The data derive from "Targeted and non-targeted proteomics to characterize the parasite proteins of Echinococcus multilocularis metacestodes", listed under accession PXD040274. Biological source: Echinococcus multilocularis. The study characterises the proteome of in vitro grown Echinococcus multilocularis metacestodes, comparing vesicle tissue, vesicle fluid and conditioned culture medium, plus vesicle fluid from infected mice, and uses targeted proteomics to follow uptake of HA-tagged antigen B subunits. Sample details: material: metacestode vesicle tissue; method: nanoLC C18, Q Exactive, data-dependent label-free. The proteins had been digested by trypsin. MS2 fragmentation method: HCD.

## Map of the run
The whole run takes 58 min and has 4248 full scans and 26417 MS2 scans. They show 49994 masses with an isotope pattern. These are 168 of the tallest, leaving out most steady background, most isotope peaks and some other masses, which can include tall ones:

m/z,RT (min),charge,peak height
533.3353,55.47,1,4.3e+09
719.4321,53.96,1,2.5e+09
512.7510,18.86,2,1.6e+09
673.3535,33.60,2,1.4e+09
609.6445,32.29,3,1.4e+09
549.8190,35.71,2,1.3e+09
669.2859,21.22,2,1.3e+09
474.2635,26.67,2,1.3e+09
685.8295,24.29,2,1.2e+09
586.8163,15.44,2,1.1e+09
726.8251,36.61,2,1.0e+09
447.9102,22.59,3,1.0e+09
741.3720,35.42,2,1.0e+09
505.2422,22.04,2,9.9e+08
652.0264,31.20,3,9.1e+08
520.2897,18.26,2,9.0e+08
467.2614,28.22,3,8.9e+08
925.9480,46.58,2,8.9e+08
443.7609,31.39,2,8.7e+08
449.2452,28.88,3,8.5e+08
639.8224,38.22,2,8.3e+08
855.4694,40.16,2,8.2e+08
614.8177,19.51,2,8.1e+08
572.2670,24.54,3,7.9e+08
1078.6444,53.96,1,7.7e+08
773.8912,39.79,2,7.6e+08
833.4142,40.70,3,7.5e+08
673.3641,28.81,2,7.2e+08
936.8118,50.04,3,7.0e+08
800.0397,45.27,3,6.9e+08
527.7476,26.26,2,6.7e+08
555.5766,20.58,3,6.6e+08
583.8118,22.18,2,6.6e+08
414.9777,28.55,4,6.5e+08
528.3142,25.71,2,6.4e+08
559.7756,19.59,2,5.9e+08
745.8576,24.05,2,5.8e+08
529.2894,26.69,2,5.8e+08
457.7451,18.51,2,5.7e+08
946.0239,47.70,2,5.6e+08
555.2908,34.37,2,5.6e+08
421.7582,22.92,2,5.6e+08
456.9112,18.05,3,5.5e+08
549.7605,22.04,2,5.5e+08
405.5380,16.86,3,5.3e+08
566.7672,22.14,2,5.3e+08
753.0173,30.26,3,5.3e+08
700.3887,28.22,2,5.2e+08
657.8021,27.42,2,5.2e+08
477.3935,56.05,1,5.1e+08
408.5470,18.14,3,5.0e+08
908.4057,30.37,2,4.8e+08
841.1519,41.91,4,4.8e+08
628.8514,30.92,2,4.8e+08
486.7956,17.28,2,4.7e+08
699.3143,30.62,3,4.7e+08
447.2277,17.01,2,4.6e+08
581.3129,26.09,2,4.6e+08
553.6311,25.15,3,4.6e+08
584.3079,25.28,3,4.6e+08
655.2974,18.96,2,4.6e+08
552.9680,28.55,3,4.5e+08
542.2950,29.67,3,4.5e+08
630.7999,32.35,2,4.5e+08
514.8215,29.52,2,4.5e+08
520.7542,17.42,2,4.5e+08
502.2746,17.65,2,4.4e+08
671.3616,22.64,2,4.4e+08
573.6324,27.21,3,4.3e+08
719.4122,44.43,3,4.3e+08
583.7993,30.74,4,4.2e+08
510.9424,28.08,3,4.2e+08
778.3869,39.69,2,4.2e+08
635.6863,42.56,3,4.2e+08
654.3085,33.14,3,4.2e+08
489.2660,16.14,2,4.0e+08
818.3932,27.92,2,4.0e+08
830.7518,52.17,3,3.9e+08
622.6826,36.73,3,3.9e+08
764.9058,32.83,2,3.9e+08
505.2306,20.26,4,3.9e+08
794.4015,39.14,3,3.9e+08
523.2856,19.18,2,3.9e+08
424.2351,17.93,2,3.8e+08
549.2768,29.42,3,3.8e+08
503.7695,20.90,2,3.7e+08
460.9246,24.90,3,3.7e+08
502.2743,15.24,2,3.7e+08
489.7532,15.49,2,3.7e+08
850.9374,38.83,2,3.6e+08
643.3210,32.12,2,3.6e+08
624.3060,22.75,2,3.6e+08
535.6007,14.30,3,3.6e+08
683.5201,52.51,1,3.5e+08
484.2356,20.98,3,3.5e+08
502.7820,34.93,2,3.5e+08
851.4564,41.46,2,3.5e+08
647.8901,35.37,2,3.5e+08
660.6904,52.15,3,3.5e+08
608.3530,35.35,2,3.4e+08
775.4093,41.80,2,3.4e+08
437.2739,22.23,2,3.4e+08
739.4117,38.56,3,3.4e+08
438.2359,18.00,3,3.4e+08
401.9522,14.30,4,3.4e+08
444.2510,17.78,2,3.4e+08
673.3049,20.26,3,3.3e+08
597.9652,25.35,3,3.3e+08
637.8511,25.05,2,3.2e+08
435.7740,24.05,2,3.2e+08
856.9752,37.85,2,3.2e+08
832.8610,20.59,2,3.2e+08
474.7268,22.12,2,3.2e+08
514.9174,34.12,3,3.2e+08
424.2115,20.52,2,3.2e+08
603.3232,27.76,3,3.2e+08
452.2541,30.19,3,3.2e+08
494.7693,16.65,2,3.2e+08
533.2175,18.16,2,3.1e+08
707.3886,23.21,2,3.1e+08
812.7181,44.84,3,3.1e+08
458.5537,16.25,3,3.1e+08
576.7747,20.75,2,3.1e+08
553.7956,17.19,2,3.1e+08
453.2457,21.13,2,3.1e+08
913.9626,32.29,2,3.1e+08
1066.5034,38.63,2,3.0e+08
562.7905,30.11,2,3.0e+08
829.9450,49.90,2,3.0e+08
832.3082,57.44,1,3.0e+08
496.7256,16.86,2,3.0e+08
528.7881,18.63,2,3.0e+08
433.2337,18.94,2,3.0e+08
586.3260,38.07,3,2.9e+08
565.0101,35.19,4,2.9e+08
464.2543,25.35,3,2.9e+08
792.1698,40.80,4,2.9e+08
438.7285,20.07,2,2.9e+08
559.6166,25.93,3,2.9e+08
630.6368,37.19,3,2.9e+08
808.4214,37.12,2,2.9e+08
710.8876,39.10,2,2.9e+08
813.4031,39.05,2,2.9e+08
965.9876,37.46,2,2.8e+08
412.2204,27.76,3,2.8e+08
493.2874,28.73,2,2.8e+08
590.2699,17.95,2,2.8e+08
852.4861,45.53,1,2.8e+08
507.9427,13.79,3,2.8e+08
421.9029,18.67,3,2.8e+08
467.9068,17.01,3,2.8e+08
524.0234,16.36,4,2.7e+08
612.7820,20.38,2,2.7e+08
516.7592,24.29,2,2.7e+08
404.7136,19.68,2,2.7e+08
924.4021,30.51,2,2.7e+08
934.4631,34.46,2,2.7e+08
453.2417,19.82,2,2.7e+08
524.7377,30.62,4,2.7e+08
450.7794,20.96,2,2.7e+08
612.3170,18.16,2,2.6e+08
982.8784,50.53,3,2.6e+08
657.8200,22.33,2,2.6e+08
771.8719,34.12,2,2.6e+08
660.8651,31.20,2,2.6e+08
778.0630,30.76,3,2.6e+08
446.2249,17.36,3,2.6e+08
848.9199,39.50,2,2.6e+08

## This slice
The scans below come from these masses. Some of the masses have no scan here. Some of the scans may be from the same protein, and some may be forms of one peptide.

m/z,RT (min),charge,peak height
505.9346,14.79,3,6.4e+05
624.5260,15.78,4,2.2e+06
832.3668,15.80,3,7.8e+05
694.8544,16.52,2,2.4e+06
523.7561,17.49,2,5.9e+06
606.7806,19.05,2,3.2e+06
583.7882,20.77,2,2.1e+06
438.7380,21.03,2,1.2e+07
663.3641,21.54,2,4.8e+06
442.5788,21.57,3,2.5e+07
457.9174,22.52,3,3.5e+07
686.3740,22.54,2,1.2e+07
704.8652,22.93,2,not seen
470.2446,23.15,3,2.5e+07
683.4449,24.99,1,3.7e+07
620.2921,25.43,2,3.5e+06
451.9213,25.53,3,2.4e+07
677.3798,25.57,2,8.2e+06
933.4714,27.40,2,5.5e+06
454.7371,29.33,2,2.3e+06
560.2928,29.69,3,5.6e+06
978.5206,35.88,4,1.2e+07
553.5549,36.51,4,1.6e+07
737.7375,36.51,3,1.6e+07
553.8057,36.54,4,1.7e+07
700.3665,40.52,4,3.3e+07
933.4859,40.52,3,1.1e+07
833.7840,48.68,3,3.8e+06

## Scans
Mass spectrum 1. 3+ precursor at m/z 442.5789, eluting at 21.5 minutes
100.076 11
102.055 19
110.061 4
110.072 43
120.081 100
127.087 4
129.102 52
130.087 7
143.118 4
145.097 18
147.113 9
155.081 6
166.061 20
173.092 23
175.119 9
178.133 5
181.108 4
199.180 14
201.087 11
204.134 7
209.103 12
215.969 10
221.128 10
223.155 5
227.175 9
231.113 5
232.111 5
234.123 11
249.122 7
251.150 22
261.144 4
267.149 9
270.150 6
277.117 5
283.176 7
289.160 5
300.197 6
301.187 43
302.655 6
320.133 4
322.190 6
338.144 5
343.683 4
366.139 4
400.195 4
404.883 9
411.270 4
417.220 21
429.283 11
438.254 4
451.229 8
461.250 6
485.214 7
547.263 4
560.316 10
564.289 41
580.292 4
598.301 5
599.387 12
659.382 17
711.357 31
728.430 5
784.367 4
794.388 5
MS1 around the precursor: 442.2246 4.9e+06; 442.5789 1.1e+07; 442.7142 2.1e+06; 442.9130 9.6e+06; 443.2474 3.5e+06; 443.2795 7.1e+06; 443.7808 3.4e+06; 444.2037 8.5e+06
Peak annotations: {"imm E": 102.06, "imm H": 110.07, "imm F": 120.08, "y1-H2O": 129.10, "y1-NH3": 130.09, "y1": 147.11, "y2": 204.13, "a2": 223.16, "b2": 251.15, "y3-H2O": 283.18, "y6²⁺": 300.20, "y3": 301.19, "int. HAE-H2O": 320.13, "b3": 322.19, "int. HAE": 338.14, "y11³⁺": 404.88, "y4-H2O": 411.27, "y4": 429.28, "y8²⁺": 438.25, "b4": 451.23, "int. HAEF": 485.21, "b5-H2O": 580.29, "b5": 598.30, "y6": 599.39, "y7": 728.43, "b7": 784.37}
Matches:
1) IHAEFEGLKPGK: 0.99
Source protein: Superoxide dismutase [Cu-Zn] (A0A068Y2L5)

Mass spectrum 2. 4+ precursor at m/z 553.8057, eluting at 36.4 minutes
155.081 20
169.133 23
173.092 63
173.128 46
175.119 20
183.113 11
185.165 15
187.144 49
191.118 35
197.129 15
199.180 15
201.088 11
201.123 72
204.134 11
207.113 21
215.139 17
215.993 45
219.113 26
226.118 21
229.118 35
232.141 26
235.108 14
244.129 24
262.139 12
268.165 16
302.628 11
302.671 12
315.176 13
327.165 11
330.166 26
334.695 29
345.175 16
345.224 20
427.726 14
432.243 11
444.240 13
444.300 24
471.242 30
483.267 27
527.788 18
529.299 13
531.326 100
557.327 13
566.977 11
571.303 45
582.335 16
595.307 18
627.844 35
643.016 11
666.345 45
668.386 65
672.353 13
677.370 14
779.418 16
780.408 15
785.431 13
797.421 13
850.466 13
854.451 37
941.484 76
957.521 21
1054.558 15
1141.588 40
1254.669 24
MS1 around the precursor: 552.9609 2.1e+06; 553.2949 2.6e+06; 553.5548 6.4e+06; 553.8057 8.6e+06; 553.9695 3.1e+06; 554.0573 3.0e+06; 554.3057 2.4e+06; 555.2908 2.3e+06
Peak annotations: {"b2-H2O": 155.08, "b2": 173.09, "int. IS-CO": 173.13, "y1": 175.12, "int. IS-H2O": 183.11, "int. TL-CO": 187.14, "int. TL-H2O": 197.13, "int. IS": 201.12, "int. TL": 215.14, "int. LD": 229.12, "y2": 232.14, "int. DK": 244.13, "b3-H2O": 268.17, "int. TDK-H2O": 327.17, "int. TLD": 330.17, "y6²⁺": 334.70, "int. TDK": 345.18, "y3": 345.22, "y8²⁺": 427.73, "y4": 444.30, "y9²⁺": 471.24, "y10²⁺": 527.79, "y5": 531.33, "y11²⁺": 571.30, "y12²⁺": 627.84, "y6": 668.39, "y13²⁺": 677.37, "y7-H2O": 779.42, "y7-NH3": 780.41, "y7": 797.42, "y8": 854.45, "y9": 941.48, "b9": 957.52, "y10": 1054.56, "y11": 1141.59, "y12": 1254.67}
Matches:
1) ATLDLTDKVISLSGEHSVIGR as its M+1 isotope: 0.99
Source protein: Superoxide dismutase [Cu-Zn] (A0A068Y2L5)

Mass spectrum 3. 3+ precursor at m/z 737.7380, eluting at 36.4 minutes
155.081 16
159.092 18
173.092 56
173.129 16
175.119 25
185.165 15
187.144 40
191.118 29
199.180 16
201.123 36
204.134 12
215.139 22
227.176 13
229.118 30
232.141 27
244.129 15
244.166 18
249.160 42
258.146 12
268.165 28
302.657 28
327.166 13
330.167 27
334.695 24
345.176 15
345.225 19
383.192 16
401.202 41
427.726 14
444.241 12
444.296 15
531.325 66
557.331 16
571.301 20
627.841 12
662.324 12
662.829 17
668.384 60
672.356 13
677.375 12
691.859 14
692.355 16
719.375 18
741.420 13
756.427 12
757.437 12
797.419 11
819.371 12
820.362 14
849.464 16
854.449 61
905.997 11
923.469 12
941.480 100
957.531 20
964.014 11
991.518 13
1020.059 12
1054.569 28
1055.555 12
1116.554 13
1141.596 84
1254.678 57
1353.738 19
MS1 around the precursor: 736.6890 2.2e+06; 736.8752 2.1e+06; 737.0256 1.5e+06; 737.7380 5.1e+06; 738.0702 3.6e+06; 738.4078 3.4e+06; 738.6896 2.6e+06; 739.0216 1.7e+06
Peak annotations: {"b2-H2O": 155.08, "b2": 173.09, "int. IS-CO": 173.13, "y1": 175.12, "int. TL-CO": 187.14, "int. IS": 201.12, "int. TL": 215.14, "int. LD": 229.12, "y2": 232.14, "int. DK": 244.13, "int. LSG": 258.15, "b3-H2O": 268.17, "int. TDK-H2O": 327.17, "int. TLD": 330.17, "y6²⁺": 334.70, "int. TDK": 345.18, "y3": 345.23, "b4-H2O": 383.19, "b4": 401.20, "y8²⁺": 427.73, "y4": 444.30, "y5": 531.33, "y11²⁺": 571.30, "y12²⁺": 627.84, "y6": 668.38, "y13²⁺": 677.38, "y14²⁺": 741.42, "y7": 797.42, "y16²⁺": 849.46, "y8": 854.45, "y17²⁺": 906.00, "y9-H2O": 923.47, "y9": 941.48, "b9": 957.53, "y19²⁺": 1020.06, "y10": 1054.57, "y11": 1141.60, "y12": 1254.68, "y13": 1353.74}
Matches:
1) ATLDLTDKVISLSGEHSVIGR: 0.99
Source protein: Superoxide dismutase [Cu-Zn] (A0A068Y2L5)

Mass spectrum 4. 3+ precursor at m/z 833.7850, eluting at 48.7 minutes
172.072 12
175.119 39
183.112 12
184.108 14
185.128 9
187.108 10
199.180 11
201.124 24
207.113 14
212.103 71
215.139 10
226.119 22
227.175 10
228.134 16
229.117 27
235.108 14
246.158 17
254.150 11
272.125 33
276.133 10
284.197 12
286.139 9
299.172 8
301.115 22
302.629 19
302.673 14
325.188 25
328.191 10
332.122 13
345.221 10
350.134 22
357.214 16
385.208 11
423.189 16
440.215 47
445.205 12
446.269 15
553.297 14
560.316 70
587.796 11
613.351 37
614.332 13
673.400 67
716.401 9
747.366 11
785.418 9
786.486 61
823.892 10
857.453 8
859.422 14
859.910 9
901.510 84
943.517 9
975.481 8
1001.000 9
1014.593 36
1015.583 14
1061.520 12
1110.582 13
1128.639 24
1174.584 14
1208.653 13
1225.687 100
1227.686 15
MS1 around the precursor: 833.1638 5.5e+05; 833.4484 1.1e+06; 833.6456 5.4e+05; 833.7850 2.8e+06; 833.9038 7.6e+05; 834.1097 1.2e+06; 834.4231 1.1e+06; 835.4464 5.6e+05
Peak annotations: {"int. NG": 172.07, "y1": 175.12, "int. PN-CO": 184.11, "int. VS": 187.11, "int. LI-CO": 199.18, "a2": 201.12, "int. SF-CO": 207.11, "int. PN": 212.10, "int. LI": 227.18, "int. IN": 228.13, "b2": 229.12, "int. SF": 235.11, "y2": 246.16, "int. FQ": 276.13, "int. QGI": 299.17, "int. NGE": 301.12, "int. LPN": 325.19, "b3": 328.19, "y3": 345.22, "int. PNLD": 440.22, "y4": 446.27, "int. PNLDL": 553.30, "y5": 560.32, "y11²⁺": 613.35, "y6": 673.40, "b7": 747.37, "y7": 786.49, "y8": 901.51, "y9": 1014.59, "y10": 1128.64, "y11-NH3": 1208.65, "y11": 1225.69}
Matches:
1) LDVSFQGINGELPNLDLINTVAR as its M+1 isotope: 0.55
2) LDVSFQGIN[Deamidated]GELPNLDLINTVAR: 0.45
A deamidated peptide is hard to tell from a heavier isotope of the unmodified one.
Source protein: Glycosylphosphatidylinositol anchor attachment 1 (EmuJ_000167400, A0A087W019)

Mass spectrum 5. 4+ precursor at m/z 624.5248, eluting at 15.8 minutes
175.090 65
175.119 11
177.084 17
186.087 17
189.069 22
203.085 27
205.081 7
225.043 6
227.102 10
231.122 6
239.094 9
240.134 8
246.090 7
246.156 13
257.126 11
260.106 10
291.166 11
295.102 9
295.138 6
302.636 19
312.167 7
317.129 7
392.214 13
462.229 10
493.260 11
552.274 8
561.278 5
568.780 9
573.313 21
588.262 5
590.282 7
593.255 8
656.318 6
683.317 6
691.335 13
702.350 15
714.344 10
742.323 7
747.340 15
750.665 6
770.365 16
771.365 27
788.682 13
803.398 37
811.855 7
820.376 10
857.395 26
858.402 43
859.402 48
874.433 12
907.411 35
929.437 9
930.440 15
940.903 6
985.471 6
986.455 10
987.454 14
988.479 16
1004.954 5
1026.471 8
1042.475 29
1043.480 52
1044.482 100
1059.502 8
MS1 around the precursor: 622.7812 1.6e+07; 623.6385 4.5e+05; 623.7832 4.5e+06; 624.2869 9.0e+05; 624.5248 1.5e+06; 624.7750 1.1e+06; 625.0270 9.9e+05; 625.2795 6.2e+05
Peak annotations: {"y1": 175.12, "y2": 246.16, "y4": 462.23, "y10²⁺": 568.78, "y5": 590.28, "y12²⁺": 683.32, "y6": 691.34, "y14²⁺": 747.34, "y21³⁺": 788.68, "y15²⁺": 811.86, "y7": 820.38, "y8": 907.41, "y17²⁺": 940.90, "y18²⁺": 1004.95}
Matches:
1) MPEEKEEEGANDTKSETQSEAR: 0.99
Source protein: E3 ubiquitin-protein ligase (EmuJ_000946200, A0A068YAE3)

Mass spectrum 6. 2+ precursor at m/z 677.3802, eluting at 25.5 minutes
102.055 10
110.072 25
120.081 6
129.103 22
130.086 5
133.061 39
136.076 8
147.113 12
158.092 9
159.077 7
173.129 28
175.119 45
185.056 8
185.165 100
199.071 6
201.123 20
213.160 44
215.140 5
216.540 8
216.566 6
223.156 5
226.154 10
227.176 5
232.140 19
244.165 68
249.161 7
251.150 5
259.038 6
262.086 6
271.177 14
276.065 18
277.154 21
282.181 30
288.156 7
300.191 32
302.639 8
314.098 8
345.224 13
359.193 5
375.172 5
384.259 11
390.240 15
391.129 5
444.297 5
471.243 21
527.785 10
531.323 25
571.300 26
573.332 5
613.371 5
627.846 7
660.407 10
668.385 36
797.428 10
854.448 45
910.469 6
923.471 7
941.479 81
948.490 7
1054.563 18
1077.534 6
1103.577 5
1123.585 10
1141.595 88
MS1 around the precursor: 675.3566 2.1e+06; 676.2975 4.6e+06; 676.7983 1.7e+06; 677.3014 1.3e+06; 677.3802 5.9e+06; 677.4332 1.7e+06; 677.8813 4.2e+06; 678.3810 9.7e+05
Relative to scan 3, this peptide measures about 857.45 Da lighter. The peaks in common include scan 3's y6, y7, y8, y9, y10, y11, y11²⁺ and y12²⁺.
Peak annotations: {"imm E": 102.06, "imm H": 110.07, "y1-NH3": 158.09, "int. IS-CO": 173.13, "y1": 175.12, "a2": 185.17, "int. IS": 201.12, "b2": 213.16, "y2": 232.14, "b3-H2O": 282.18, "int. SLS": 288.16, "b3": 300.19, "y3": 345.22, "y4": 444.30, "y9²⁺": 471.24, "y10²⁺": 527.79, "y5": 531.32, "y11²⁺": 571.30, "y12²⁺": 627.85, "y6": 668.39, "y7": 797.43, "y8": 854.45, "b9": 910.47, "y9-H2O": 923.47, "y9": 941.48, "y10": 1054.56, "y11-H2O": 1123.59, "y11": 1141.60}
Matches:
1) VISLSGEHSVIGR: 0.99
Source protein: Superoxide dismutase [Cu-Zn] (A0A068Y2L5)

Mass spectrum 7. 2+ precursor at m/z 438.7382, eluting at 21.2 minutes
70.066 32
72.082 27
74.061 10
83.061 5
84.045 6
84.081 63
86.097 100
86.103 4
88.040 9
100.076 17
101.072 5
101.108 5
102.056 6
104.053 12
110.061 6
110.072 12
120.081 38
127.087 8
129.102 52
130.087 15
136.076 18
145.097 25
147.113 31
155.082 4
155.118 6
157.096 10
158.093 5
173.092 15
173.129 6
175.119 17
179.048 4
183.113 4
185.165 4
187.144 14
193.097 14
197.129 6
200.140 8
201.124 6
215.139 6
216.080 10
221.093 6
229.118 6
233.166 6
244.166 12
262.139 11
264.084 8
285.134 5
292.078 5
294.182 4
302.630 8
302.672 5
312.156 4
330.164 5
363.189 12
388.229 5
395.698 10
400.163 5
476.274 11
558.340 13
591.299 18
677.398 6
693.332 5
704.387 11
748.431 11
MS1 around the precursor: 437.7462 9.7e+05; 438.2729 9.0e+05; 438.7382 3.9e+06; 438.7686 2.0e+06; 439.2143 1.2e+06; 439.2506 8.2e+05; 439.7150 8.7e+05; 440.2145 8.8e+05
Peak annotations: {"imm T": 74.06, "imm K-NH3": 84.08, "imm L/I": 86.10, "imm D": 88.04, "imm K": 101.11, "y1-H2O": 129.10, "y1-NH3": 130.09, "a2": 145.10, "y1": 147.11, "b2-H2O": 155.08, "b2": 173.09, "y2": 262.14, "int. TLD-H2O": 312.16, "int. TLD": 330.16, "y3": 363.19, "y4": 476.27, "y5": 591.30, "y6": 704.39}
Matches:
1) ATLDLTDK: 0.99
Source protein: Superoxide dismutase [Cu-Zn] (A0A068Y2L5)

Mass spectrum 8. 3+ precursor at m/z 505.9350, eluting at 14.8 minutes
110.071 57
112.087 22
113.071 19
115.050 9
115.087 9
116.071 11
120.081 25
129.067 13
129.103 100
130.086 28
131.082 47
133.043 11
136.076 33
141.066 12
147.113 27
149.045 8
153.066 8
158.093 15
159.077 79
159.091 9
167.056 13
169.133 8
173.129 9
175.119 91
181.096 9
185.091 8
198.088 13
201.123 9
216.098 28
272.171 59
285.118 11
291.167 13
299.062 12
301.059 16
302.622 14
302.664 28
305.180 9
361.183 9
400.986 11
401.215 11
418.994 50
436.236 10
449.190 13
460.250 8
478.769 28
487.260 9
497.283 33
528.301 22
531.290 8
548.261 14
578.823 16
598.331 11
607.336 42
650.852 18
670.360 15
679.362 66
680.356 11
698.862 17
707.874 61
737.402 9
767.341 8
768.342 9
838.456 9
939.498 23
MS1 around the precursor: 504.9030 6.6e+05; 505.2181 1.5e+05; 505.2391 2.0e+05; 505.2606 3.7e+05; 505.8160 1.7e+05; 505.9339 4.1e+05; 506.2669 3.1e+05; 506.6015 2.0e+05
Peak annotations: {"imm R-NH3": 112.09, "int. GG": 115.05, "a2": 131.08, "b2-H2O": 141.07, "y1-NH3": 158.09, "b2": 159.08, "int. TV-CO": 173.13, "y1": 175.12, "b3-H2O": 198.09, "int. TV": 201.12, "b3": 216.10, "b4-H2O": 285.12, "int. TTTR": 460.25, "y8²⁺": 478.77, "y4": 497.28, "y9²⁺": 528.30, "y10²⁺": 578.82, "y11-H2O²⁺": 598.33, "y11²⁺": 607.34, "y12²⁺": 650.85, "y13-H2O²⁺": 670.36, "y13²⁺": 679.36, "y14-H2O²⁺": 698.86, "y14²⁺": 707.87, "y6-NH3": 737.40, "y7-NH3": 838.46, "y8-NH3": 939.50}
Matches:
1) TGGSGTVTTTRPPQR: 0.99
Source protein: Uncharacterized protein (EmuJ_001043000, A0A068YKM4)

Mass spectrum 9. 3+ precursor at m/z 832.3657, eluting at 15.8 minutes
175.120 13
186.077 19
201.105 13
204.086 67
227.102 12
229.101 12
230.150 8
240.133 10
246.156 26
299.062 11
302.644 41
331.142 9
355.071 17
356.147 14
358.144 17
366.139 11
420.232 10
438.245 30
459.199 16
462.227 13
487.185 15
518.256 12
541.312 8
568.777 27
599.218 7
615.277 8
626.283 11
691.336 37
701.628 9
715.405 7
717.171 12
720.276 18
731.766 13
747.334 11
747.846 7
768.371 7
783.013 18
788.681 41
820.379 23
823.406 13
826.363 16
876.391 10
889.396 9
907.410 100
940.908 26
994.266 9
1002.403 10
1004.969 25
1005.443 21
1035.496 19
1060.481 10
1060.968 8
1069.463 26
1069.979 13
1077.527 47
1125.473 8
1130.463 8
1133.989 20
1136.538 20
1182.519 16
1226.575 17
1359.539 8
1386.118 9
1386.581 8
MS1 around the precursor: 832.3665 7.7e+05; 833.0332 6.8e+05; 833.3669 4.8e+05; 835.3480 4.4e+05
Same neutral mass as scan 5, at another charge and at about the same time. Recurring here: that scan's y6, y7, y8, y10²⁺, y14²⁺, y17²⁺, y18²⁺ and y21³⁺.
Peak annotations: {"y1": 175.12, "a2": 201.11, "int. PE": 227.10, "b2": 229.10, "int. TK": 230.15, "y2": 246.16, "int. PEE": 356.15, "b3": 358.14, "y4": 462.23, "b4": 487.19, "y9²⁺": 518.26, "y10²⁺": 568.78, "b5": 615.28, "y11²⁺": 626.28, "y6": 691.34, "y14²⁺": 747.33, "y21³⁺": 788.68, "y7": 820.38, "precursor-H2O³⁺": 826.36, "y16²⁺": 876.39, "y8-H2O": 889.40, "y8": 907.41, "y17²⁺": 940.91, "b8": 1002.40, "y18²⁺": 1004.97, "y9": 1035.50, "y19-H2O²⁺": 1060.48, "b19²⁺": 1060.97, "y19²⁺": 1069.46, "b20²⁺": 1125.47, "b10": 1130.46, "y20²⁺": 1133.99, "y10": 1136.54, "y21²⁺": 1182.52, "b12": 1359.54}
Matches:
1) MPEEKEEEGANDTKSETQSEAR: 0.99
Source protein: E3 ubiquitin-protein ligase (EmuJ_000946200, A0A068YAE3)

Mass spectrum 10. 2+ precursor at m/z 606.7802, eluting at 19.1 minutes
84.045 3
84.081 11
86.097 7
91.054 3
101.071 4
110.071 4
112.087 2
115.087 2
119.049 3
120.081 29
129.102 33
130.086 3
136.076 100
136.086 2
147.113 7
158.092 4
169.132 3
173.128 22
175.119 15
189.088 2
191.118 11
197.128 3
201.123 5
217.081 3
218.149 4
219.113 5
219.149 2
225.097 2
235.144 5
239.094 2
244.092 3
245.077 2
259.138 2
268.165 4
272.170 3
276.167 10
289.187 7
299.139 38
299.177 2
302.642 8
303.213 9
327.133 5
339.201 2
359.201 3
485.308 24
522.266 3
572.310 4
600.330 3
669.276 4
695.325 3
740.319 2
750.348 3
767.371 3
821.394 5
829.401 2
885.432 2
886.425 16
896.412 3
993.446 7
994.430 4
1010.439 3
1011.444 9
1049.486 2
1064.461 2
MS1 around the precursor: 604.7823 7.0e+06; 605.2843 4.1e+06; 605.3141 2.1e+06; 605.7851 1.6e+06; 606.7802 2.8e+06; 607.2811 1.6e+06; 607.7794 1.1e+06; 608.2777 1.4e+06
Peak annotations: {"imm K-NH3": 84.08, "y1-H2O": 129.10, "y1-NH3": 130.09, "imm Y": 136.08, "y1": 147.11, "int. PV-CO": 169.13, "int. PV": 197.13, "y2-NH3": 201.12, "y2": 218.15, "int. PVA": 268.17, "y3": 289.19, "a2": 299.14, "b2": 327.13, "int. PVAA": 339.20, "y5": 485.31, "y6": 600.33, "y8": 829.40, "y9": 886.43, "y10": 1049.49}
Matches:
1) YYGNDDPVAAK: 0.99
Source protein: XK-related protein (EmuJ_000506800, A0A068XZW7)

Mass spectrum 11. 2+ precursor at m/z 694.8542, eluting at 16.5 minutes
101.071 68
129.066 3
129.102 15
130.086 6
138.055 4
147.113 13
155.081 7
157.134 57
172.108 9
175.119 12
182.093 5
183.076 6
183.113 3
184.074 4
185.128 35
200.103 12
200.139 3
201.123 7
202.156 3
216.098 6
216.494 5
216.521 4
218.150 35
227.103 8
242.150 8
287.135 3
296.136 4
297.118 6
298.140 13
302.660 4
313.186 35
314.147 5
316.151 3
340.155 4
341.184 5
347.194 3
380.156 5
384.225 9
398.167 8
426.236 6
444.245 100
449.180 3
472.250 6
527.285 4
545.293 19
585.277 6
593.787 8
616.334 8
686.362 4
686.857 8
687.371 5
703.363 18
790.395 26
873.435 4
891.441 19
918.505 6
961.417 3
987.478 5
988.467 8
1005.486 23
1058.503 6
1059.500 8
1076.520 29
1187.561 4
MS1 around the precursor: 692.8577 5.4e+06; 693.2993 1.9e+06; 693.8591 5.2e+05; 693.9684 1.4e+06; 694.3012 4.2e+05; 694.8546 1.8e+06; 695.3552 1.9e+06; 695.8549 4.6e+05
Peak annotations: {"imm Q": 101.07, "y1-H2O": 129.10, "y1-NH3": 130.09, "y1": 147.11, "a2": 157.13, "int. QA-CO": 172.11, "b2": 185.13, "int. QA": 200.10, "y2-H2O": 200.14, "y2-NH3": 201.12, "int. NT": 216.10, "y2": 218.15, "int. PE": 227.10, "int. LQ": 242.15, "int. ANT": 287.14, "int. PEA": 298.14, "b3": 313.19, "int. QAN": 314.15, "y3": 347.19, "b4": 384.23, "y4-H2O": 426.24, "y4": 444.25, "y5-H2O": 527.29, "y5": 545.29, "y12-H2O²⁺": 593.79, "y6": 616.33, "y7": 703.36, "y8": 790.40, "y9-H2O": 873.44, "y9": 891.44, "y10-H2O": 987.48, "y10-NH3": 988.47, "y10": 1005.49, "y11-H2O": 1058.50, "y11-NH3": 1059.50, "y11": 1076.52, "y12-NH3": 1187.56}
Matches:
1) ALQANTSSATPEAK: 0.99
Source protein: E3 ubiquitin-protein ligase (EmuJ_000946200, A0A068YAE3)

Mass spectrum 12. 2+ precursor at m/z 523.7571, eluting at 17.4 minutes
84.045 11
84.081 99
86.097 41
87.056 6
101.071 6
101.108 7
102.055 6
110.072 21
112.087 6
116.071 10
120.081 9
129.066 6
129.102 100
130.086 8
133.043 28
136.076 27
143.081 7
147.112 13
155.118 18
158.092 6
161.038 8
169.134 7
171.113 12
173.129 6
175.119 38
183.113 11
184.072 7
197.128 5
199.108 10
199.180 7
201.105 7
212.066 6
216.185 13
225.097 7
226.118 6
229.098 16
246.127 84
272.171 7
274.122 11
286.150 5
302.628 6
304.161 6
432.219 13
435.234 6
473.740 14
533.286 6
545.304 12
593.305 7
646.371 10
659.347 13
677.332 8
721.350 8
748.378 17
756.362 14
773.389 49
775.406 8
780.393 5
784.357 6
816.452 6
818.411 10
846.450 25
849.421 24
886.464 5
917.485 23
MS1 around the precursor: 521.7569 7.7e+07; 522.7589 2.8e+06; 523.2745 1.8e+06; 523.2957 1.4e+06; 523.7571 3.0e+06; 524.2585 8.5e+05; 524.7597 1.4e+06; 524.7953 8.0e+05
Peak annotations: {"imm E-H2O": 84.05, "imm L/I": 86.10, "imm N": 87.06, "imm Q": 101.07, "imm E": 102.06, "imm R-NH3": 112.09, "a1": 133.04, "y1-NH3": 158.09, "y1": 175.12, "a2": 246.13, "b2": 274.12, "y2-H2O": 286.15, "y2": 304.16, "y3": 432.22, "y4": 545.30, "y5": 659.35, "y6-NH3": 756.36, "y6": 773.39}
Matches:
1) C[Carbamidomethyl]LNNLQER: 0.99
Source protein: Glycosylphosphatidylinositol anchor attachment 1 (EmuJ_000167400, A0A087W019)
Likely co-fragmented peptide: KAAELMVQR, charge 2, m/z 523.29; its peaks: y4 533.29, y5 646.37, y7 846.45, y8 917.49

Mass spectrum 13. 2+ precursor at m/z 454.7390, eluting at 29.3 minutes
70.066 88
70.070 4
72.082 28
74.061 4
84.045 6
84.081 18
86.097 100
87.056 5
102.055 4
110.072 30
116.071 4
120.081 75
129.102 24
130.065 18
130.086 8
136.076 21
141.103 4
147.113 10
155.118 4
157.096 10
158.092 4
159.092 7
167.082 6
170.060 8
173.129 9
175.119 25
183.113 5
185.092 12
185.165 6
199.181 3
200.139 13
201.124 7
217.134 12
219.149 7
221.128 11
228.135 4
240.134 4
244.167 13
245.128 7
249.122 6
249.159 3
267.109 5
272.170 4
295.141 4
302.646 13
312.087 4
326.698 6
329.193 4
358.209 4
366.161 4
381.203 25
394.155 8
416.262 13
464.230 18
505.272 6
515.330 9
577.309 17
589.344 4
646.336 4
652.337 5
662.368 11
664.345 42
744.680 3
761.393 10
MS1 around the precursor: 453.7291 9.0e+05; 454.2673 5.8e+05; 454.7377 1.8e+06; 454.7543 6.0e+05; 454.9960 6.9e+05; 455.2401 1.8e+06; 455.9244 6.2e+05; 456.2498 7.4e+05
Peak annotations: {"imm P": 70.07, "imm L/I": 86.10, "imm F": 120.08, "int. PS-CO": 157.10, "y1-NH3": 158.09, "int. PS-H2O": 167.08, "int. SL-CO": 173.13, "y1": 175.12, "int. SL-H2O": 183.11, "int. PS": 185.09, "int. SL": 201.12, "a2": 217.13, "b2": 245.13, "y7²⁺": 381.20, "y4": 464.23, "y5": 577.31, "y6-H2O": 646.34, "y6": 664.35, "y7": 761.39}
Matches:
1) FPSLSMAR: 0.90
Source protein: Glycosylphosphatidylinositol anchor attachment 1 (EmuJ_000167400, A0A087W019)

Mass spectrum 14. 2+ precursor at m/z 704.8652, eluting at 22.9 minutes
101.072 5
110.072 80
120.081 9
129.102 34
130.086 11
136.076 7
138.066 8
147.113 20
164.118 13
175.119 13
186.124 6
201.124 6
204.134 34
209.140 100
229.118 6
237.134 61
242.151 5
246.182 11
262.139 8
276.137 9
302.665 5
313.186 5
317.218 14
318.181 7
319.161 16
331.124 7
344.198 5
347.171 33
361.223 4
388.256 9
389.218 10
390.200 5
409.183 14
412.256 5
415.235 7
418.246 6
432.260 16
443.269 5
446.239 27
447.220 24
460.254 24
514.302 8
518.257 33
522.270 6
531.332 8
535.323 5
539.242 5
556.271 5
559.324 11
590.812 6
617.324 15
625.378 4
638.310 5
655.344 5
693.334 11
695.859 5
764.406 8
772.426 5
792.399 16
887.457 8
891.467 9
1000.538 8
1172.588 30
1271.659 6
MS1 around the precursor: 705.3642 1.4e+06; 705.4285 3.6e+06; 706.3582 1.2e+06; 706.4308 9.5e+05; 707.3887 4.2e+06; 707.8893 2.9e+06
Peak annotations: {"imm H": 110.07, "y1-H2O": 129.10, "y1-NH3": 130.09, "y1": 147.11, "y2-H2O": 186.12, "int. DL-CO": 201.12, "y2": 204.13, "a2": 209.14, "int. DL": 229.12, "b2": 237.13, "int. NVV": 313.19, "y3": 319.16, "b7²⁺": 347.17, "y4": 390.20, "b4": 409.18, "b9²⁺": 446.24, "y5": 447.22, "y6": 518.26, "b5": 522.27, "y7": 617.32, "b7": 693.33, "precursor-H2O²⁺": 695.86, "a8": 764.41, "b8": 792.40, "y10": 887.46, "b9": 891.47, "y11": 1000.54, "y13": 1172.59, "y14": 1271.66}
Matches:
1) HVGDLGNVVAGADGK: 0.99
Source protein: Superoxide dismutase [Cu-Zn] (A0A068Y2L5)

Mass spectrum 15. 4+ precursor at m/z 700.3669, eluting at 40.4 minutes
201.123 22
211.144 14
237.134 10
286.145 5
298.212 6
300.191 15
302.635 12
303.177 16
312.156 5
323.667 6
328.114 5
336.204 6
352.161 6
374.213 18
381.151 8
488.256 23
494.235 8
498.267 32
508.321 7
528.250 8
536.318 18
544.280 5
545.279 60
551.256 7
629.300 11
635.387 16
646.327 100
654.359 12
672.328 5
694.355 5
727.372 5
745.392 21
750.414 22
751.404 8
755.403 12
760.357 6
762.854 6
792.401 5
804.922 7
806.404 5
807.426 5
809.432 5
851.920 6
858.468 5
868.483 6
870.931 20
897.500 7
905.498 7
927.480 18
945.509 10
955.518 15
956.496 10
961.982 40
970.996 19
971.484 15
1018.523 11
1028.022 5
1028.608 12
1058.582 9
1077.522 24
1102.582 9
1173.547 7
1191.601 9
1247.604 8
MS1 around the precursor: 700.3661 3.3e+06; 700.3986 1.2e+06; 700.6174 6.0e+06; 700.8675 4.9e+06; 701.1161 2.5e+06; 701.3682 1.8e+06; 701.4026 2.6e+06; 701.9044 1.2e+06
Peak annotations: {"b2": 201.12, "int. VH": 237.13, "b3": 300.19, "y3": 303.18, "int. VDP": 312.16, "y7²⁺": 323.67, "int. DPD": 328.11, "int. VVH": 336.20, "int. HVD": 352.16, "y4": 374.21, "int. GGHE": 381.15, "y5": 488.26, "a5": 508.32, "y6-NH3": 528.25, "b5": 536.32, "y6": 545.28, "y7-NH3": 629.30, "b6": 635.39, "y7": 646.33, "y8-H2O": 727.37, "y8": 745.39, "b7": 750.41, "y17²⁺": 804.92, "b16²⁺": 806.40, "y9": 858.47, "b17²⁺": 870.93, "b18²⁺": 927.48, "y10": 945.51, "b19-H2O²⁺": 961.98, "b19²⁺": 971.00, "b20-H2O²⁺": 1018.52, "y11": 1058.58, "b10": 1077.52, "y24-H2O²⁺": 1191.60}
Matches:
1) SLVVHVDPDDLGLGGHELSLVTGNAGAR: 0.99
Source protein: Superoxide dismutase [Cu-Zn] (A0A068Y2L5)

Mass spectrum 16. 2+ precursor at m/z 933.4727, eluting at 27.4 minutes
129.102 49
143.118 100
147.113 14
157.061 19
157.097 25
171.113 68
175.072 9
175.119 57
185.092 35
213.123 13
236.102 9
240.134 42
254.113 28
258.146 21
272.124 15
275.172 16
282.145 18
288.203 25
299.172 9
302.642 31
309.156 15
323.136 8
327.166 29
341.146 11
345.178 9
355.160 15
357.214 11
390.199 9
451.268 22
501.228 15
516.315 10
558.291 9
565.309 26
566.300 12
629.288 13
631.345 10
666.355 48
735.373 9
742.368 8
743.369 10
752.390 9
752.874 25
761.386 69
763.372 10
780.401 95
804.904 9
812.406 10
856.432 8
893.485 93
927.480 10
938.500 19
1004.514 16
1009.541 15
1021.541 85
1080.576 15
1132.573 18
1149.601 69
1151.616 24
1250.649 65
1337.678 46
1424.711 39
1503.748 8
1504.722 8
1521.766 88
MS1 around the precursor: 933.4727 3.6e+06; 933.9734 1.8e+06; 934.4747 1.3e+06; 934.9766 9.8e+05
Peak annotations: {"a2": 143.12, "int. SS-H2O": 157.06, "int. SP-CO": 157.10, "b2": 171.11, "int. SS": 175.07, "y1": 175.12, "int. SP": 185.09, "b3-H2O": 240.13, "int. SSP-H2O": 254.11, "b3": 258.15, "int. SSP": 272.12, "y2": 288.20, "b4-H2O": 327.17, "b4": 345.18, "y3": 451.27, "int. PSSTQ": 501.23, "y4": 565.31, "y9-H2O²⁺": 566.30, "int. PSSTQQ": 629.29, "y5": 666.36, "y13-NH3²⁺": 752.87, "y13²⁺": 761.39, "y6-NH3": 763.37, "y6": 780.40, "y14²⁺": 804.90, "y7": 893.49, "y8-NH3": 1004.51, "y8": 1021.54, "y9-NH3": 1132.57, "y9": 1149.60, "y10": 1250.65, "y11": 1337.68, "y12": 1424.71, "y13-H2O": 1503.75, "y13": 1521.77}
Matches:
1) GISSPSSTQQLNTNYIR: 0.99
Source protein: Glycosylphosphatidylinositol anchor attachment 1 (EmuJ_000167400, A0A087W019)

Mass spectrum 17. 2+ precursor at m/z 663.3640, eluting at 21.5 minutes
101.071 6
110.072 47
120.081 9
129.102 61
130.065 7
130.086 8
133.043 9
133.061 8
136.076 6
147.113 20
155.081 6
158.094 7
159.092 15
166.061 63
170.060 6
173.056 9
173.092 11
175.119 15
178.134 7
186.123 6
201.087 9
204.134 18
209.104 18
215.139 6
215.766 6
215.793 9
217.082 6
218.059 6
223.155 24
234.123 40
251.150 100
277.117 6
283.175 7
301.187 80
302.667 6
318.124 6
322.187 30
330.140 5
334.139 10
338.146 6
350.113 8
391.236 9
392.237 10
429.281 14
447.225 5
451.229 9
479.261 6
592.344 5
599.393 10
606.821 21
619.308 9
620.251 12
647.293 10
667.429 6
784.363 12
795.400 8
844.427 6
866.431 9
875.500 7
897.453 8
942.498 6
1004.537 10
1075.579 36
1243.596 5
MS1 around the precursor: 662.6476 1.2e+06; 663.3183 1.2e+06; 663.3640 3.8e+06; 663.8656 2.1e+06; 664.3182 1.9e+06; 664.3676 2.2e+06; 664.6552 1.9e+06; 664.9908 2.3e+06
Same neutral mass as scan 1, in a different charge state and at about the same time. Recurring here: scan 1's b3, b4, b7, y1, y2, y3, y4 and y6.
Peak annotations: {"imm H": 110.07, "imm F": 120.08, "y1-H2O": 129.10, "y1-NH3": 130.09, "y1": 147.11, "int. PG": 155.08, "int. AE-CO": 173.09, "y2-H2O": 186.12, "int. AE": 201.09, "y2": 204.13, "int. HA": 209.10, "a2": 223.16, "b2": 251.15, "int. EF": 277.12, "y3-H2O": 283.18, "y3": 301.19, "b3": 322.19, "int. FEG": 334.14, "int. HAE": 338.15, "y4": 429.28, "int. FEGL": 447.23, "b4": 451.23, "y6": 599.39, "y11²⁺": 606.82, "b7": 784.36, "y8": 875.50, "b8": 897.45, "y9": 1004.54, "y10": 1075.58}
Matches:
1) IHAEFEGLKPGK: 0.99
Source protein: Superoxide dismutase [Cu-Zn] (A0A068Y2L5)

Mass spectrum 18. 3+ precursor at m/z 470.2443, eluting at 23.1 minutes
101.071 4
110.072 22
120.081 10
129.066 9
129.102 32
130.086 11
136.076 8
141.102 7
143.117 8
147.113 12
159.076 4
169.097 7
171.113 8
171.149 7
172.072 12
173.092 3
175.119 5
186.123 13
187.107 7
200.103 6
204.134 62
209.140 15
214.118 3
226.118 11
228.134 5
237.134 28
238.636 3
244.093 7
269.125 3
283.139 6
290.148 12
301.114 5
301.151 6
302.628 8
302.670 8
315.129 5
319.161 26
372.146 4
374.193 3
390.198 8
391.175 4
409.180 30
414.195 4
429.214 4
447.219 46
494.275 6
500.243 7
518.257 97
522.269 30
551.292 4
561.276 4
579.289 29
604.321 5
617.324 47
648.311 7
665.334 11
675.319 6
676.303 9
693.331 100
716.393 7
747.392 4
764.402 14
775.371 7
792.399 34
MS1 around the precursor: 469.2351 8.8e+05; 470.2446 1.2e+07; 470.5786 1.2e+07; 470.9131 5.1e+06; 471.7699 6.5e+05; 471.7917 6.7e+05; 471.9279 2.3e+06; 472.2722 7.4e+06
Same neutral mass as scan 14, in a different charge state and at about the same time. Shared peaks include scan 14's b8, y1, y2, y3, y4, y5, y6 and y7.
Peak annotations: {"int. AG-CO": 101.07, "imm H": 110.07, "int. AG": 129.07, "y1-H2O": 129.10, "y1-NH3": 130.09, "int. LG-CO": 143.12, "y1": 147.11, "int. LG": 171.11, "int. GN": 172.07, "y2-H2O": 186.12, "y2-NH3": 187.11, "int. AGA": 200.10, "y2": 204.13, "a2": 209.14, "int. NV": 214.12, "int. VAG": 228.13, "b2": 237.13, "int. GAD": 244.09, "b6²⁺": 290.15, "int. GADG": 301.11, "y3-H2O": 301.15, "int. AGAD": 315.13, "y3": 319.16, "y4": 390.20, "b4-H2O": 391.18, "b4": 409.18, "y5": 447.22, "a5": 494.28, "y6-H2O": 500.24, "y6": 518.26, "b5": 522.27, "a6": 551.29, "b6-H2O": 561.28, "b6": 579.29, "y7": 617.32, "a7": 665.33, "b7-H2O": 675.32, "b7-NH3": 676.30, "b7": 693.33, "y8": 716.39, "a8": 764.40, "b8-NH3": 775.37, "b8": 792.40}
Matches:
1) HVGDLGNVVAGADGK: 0.99
Source protein: Superoxide dismutase [Cu-Zn] (A0A068Y2L5)

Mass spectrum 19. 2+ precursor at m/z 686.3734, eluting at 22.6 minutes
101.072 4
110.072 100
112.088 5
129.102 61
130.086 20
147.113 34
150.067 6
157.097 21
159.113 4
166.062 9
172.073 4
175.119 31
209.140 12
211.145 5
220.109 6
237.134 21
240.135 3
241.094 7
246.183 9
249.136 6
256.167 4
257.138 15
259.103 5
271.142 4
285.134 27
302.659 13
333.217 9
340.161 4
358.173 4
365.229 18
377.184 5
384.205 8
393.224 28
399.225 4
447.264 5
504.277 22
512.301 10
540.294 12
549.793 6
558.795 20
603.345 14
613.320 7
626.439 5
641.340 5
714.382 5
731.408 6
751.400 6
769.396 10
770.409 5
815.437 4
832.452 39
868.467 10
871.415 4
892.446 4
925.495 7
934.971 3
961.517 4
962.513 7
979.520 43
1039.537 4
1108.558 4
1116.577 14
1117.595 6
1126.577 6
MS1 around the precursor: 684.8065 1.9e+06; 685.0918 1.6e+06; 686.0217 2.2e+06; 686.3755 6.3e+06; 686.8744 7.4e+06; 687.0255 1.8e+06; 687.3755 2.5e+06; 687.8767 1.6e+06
Peak annotations: {"imm Q": 101.07, "imm H": 110.07, "a2": 129.10, "y1-NH3": 130.09, "y1": 147.11, "b2": 157.10, "int. GN": 172.07, "int. VH-CO": 209.14, "int. VH": 237.13, "int. GNS-H2O": 241.09, "y2": 246.18, "b3": 256.17, "int. HF-CO": 257.14, "int. GNS": 259.10, "int. VGN": 271.14, "int. HF": 285.13, "y3": 333.22, "int. VGNS": 358.17, "a4": 365.23, "int. FTQ": 377.18, "int. VHF": 384.21, "b4": 393.22, "y4": 447.26, "y5": 504.28, "a5": 512.30, "b5": 540.29, "y10-H2O²⁺": 549.79, "y10²⁺": 558.80, "y6": 603.35, "b12²⁺": 613.32, "b6": 641.34, "y7-NH3": 714.38, "y7": 731.41, "b7-H2O": 751.40, "b7": 769.40, "y8-NH3": 815.44, "y8": 832.45, "b8": 868.47, "b9": 925.50, "y9-H2O": 961.52, "y9": 979.52, "b10": 1039.54, "b11-H2O": 1108.56, "y10": 1116.58, "b11": 1126.58}
Matches:
1) GVVHFTQVGNSVK: 0.99
Source protein: Superoxide dismutase [Cu-Zn] (A0A068Y2L5)

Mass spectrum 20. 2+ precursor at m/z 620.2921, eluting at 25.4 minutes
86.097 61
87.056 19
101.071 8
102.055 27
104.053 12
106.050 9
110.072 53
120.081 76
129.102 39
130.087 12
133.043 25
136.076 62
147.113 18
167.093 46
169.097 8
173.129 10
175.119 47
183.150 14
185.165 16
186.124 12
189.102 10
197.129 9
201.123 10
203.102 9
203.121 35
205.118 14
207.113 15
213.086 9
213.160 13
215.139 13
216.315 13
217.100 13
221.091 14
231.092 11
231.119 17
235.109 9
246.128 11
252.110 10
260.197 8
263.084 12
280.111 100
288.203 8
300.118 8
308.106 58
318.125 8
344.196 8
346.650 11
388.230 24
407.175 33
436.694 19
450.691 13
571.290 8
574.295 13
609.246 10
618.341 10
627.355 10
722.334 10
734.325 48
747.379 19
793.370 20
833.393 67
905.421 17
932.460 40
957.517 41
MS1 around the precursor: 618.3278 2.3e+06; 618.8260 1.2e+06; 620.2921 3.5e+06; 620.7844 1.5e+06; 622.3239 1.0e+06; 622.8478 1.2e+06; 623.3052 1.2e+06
Peak annotations: no assignments
Matches: unknown

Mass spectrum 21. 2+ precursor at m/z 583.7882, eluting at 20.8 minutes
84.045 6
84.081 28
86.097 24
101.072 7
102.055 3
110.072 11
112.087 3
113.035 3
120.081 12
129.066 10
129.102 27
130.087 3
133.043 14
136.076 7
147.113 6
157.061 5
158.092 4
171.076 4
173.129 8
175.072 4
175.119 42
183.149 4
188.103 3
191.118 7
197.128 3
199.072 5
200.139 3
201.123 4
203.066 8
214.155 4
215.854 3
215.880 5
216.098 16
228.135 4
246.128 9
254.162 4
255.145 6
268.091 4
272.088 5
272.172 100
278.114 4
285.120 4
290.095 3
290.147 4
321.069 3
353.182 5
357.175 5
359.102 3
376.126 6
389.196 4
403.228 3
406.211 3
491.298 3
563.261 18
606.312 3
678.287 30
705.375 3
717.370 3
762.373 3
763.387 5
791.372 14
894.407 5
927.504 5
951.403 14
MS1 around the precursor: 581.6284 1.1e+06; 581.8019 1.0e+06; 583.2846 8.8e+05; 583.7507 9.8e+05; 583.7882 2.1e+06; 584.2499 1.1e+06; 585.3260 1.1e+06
Peak annotations: {"imm Q-NH3": 84.05, "imm K-NH3": 84.08, "imm Q": 101.07, "imm F": 120.08, "y1-H2O": 129.10, "y1-NH3": 130.09, "y1": 147.11, "y6": 606.31, "y7": 705.38}
Matches:
1) ADQFVTGSVDK: 0.75
Source protein: Ribosome biolocus tagsis protein wdr12 (EmuJ_001051300, A0A068YKW0), if the peptide is right
Likely co-fragmented peptide: TNC[Carbamidomethyl]IDC[Carbamidomethyl]LDR, charge 2, m/z 583.75; its peaks: y1 175.12, b2 216.10, y2 290.15, b3 376.13, y3 403.23, y4 563.26, y5 678.29, y6 791.37, y7 951.40

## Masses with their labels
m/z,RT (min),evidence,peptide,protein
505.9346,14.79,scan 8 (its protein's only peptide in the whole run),TGGSGTVTTTRPPQR,Uncharacterized protein (A0A068YKM4) (rests on one peptide)
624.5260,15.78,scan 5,MPEEKEEEGANDTKSETQSEAR,E3 ubiquitin-protein ligase (A0A068YAE3)
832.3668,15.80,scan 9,MPEEKEEEGANDTKSETQSEAR,E3 ubiquitin-protein ligase (A0A068YAE3)
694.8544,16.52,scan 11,ALQANTSSATPEAK,E3 ubiquitin-protein ligase (A0A068YAE3)
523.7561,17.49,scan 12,C[Carbamidomethyl]LNNLQER,Glycosylphosphatidylinositol anchor attachment 1 (A0A087W019)
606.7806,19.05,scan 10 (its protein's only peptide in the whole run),YYGNDDPVAAK,XK-related protein (A0A068XZW7) (rests on one peptide)
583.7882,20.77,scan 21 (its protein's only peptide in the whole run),ADQFVTGSVDK (uncertain),"Ribosome biolocus tagsis protein wdr12 (A0A068YKW0), if the peptide is right (rests on one peptide)"
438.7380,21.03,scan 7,ATLDLTDK,Superoxide dismutase [Cu-Zn] (A0A068Y2L5)
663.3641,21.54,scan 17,IHAEFEGLKPGK,Superoxide dismutase [Cu-Zn] (A0A068Y2L5)
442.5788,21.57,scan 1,IHAEFEGLKPGK,Superoxide dismutase [Cu-Zn] (A0A068Y2L5)
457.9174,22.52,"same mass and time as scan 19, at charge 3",GVVHFTQVGNSVK,Superoxide dismutase [Cu-Zn] (A0A068Y2L5)
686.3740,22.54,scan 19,GVVHFTQVGNSVK,Superoxide dismutase [Cu-Zn] (A0A068Y2L5)
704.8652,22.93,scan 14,HVGDLGNVVAGADGK,Superoxide dismutase [Cu-Zn] (A0A068Y2L5)
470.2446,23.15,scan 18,HVGDLGNVVAGADGK,Superoxide dismutase [Cu-Zn] (A0A068Y2L5)
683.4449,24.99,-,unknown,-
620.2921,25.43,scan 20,unknown,-
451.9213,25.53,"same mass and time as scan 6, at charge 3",VISLSGEHSVIGR,Superoxide dismutase [Cu-Zn] (A0A068Y2L5)
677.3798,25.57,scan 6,VISLSGEHSVIGR,Superoxide dismutase [Cu-Zn] (A0A068Y2L5)
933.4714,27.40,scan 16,GISSPSSTQQLNTNYIR,Glycosylphosphatidylinositol anchor attachment 1 (A0A087W019)
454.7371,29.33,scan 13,FPSLSMAR,Glycosylphosphatidylinositol anchor attachment 1 (A0A087W019)
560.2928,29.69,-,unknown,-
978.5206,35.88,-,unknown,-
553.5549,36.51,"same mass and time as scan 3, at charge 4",ATLDLTDKVISLSGEHSVIGR,Superoxide dismutase [Cu-Zn] (A0A068Y2L5)
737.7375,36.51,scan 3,ATLDLTDKVISLSGEHSVIGR,Superoxide dismutase [Cu-Zn] (A0A068Y2L5)
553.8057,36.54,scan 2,ATLDLTDKVISLSGEHSVIGR as its M+1 isotope,Superoxide dismutase [Cu-Zn] (A0A068Y2L5)
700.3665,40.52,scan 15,SLVVHVDPDDLGLGGHELSLVTGNAGAR,Superoxide dismutase [Cu-Zn] (A0A068Y2L5)
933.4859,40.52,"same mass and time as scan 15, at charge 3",SLVVHVDPDDLGLGGHELSLVTGNAGAR,Superoxide dismutase [Cu-Zn] (A0A068Y2L5)
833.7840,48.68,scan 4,LDVSFQGINGELPNLDLINTVAR as its M+1 isotope (uncertain),Glycosylphosphatidylinositol anchor attachment 1 (A0A087W019)

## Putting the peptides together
- Scans 1, 2, 3, 6, 7, 14, 15, 17, 18 and 19: 7 peptides of Superoxide dismutase [Cu-Zn] (A0A068Y2L5). These scans cover residues 15-39 and 77-140 of its 152 residues.
- Scans 4, 12, 13 and 16: 4 peptides of Glycosylphosphatidylinositol anchor attachment 1 (EmuJ_000167400, A0A087W019). These scans cover residues 220-250, 311-327 and 339-346 of its 687 residues.
- Scans 5, 9 and 11: 2 peptides of E3 ubiquitin-protein ligase (EmuJ_000946200, A0A068YAE3). These scans cover residues 1186-1199 and 1223-1244 of its 2285 residues.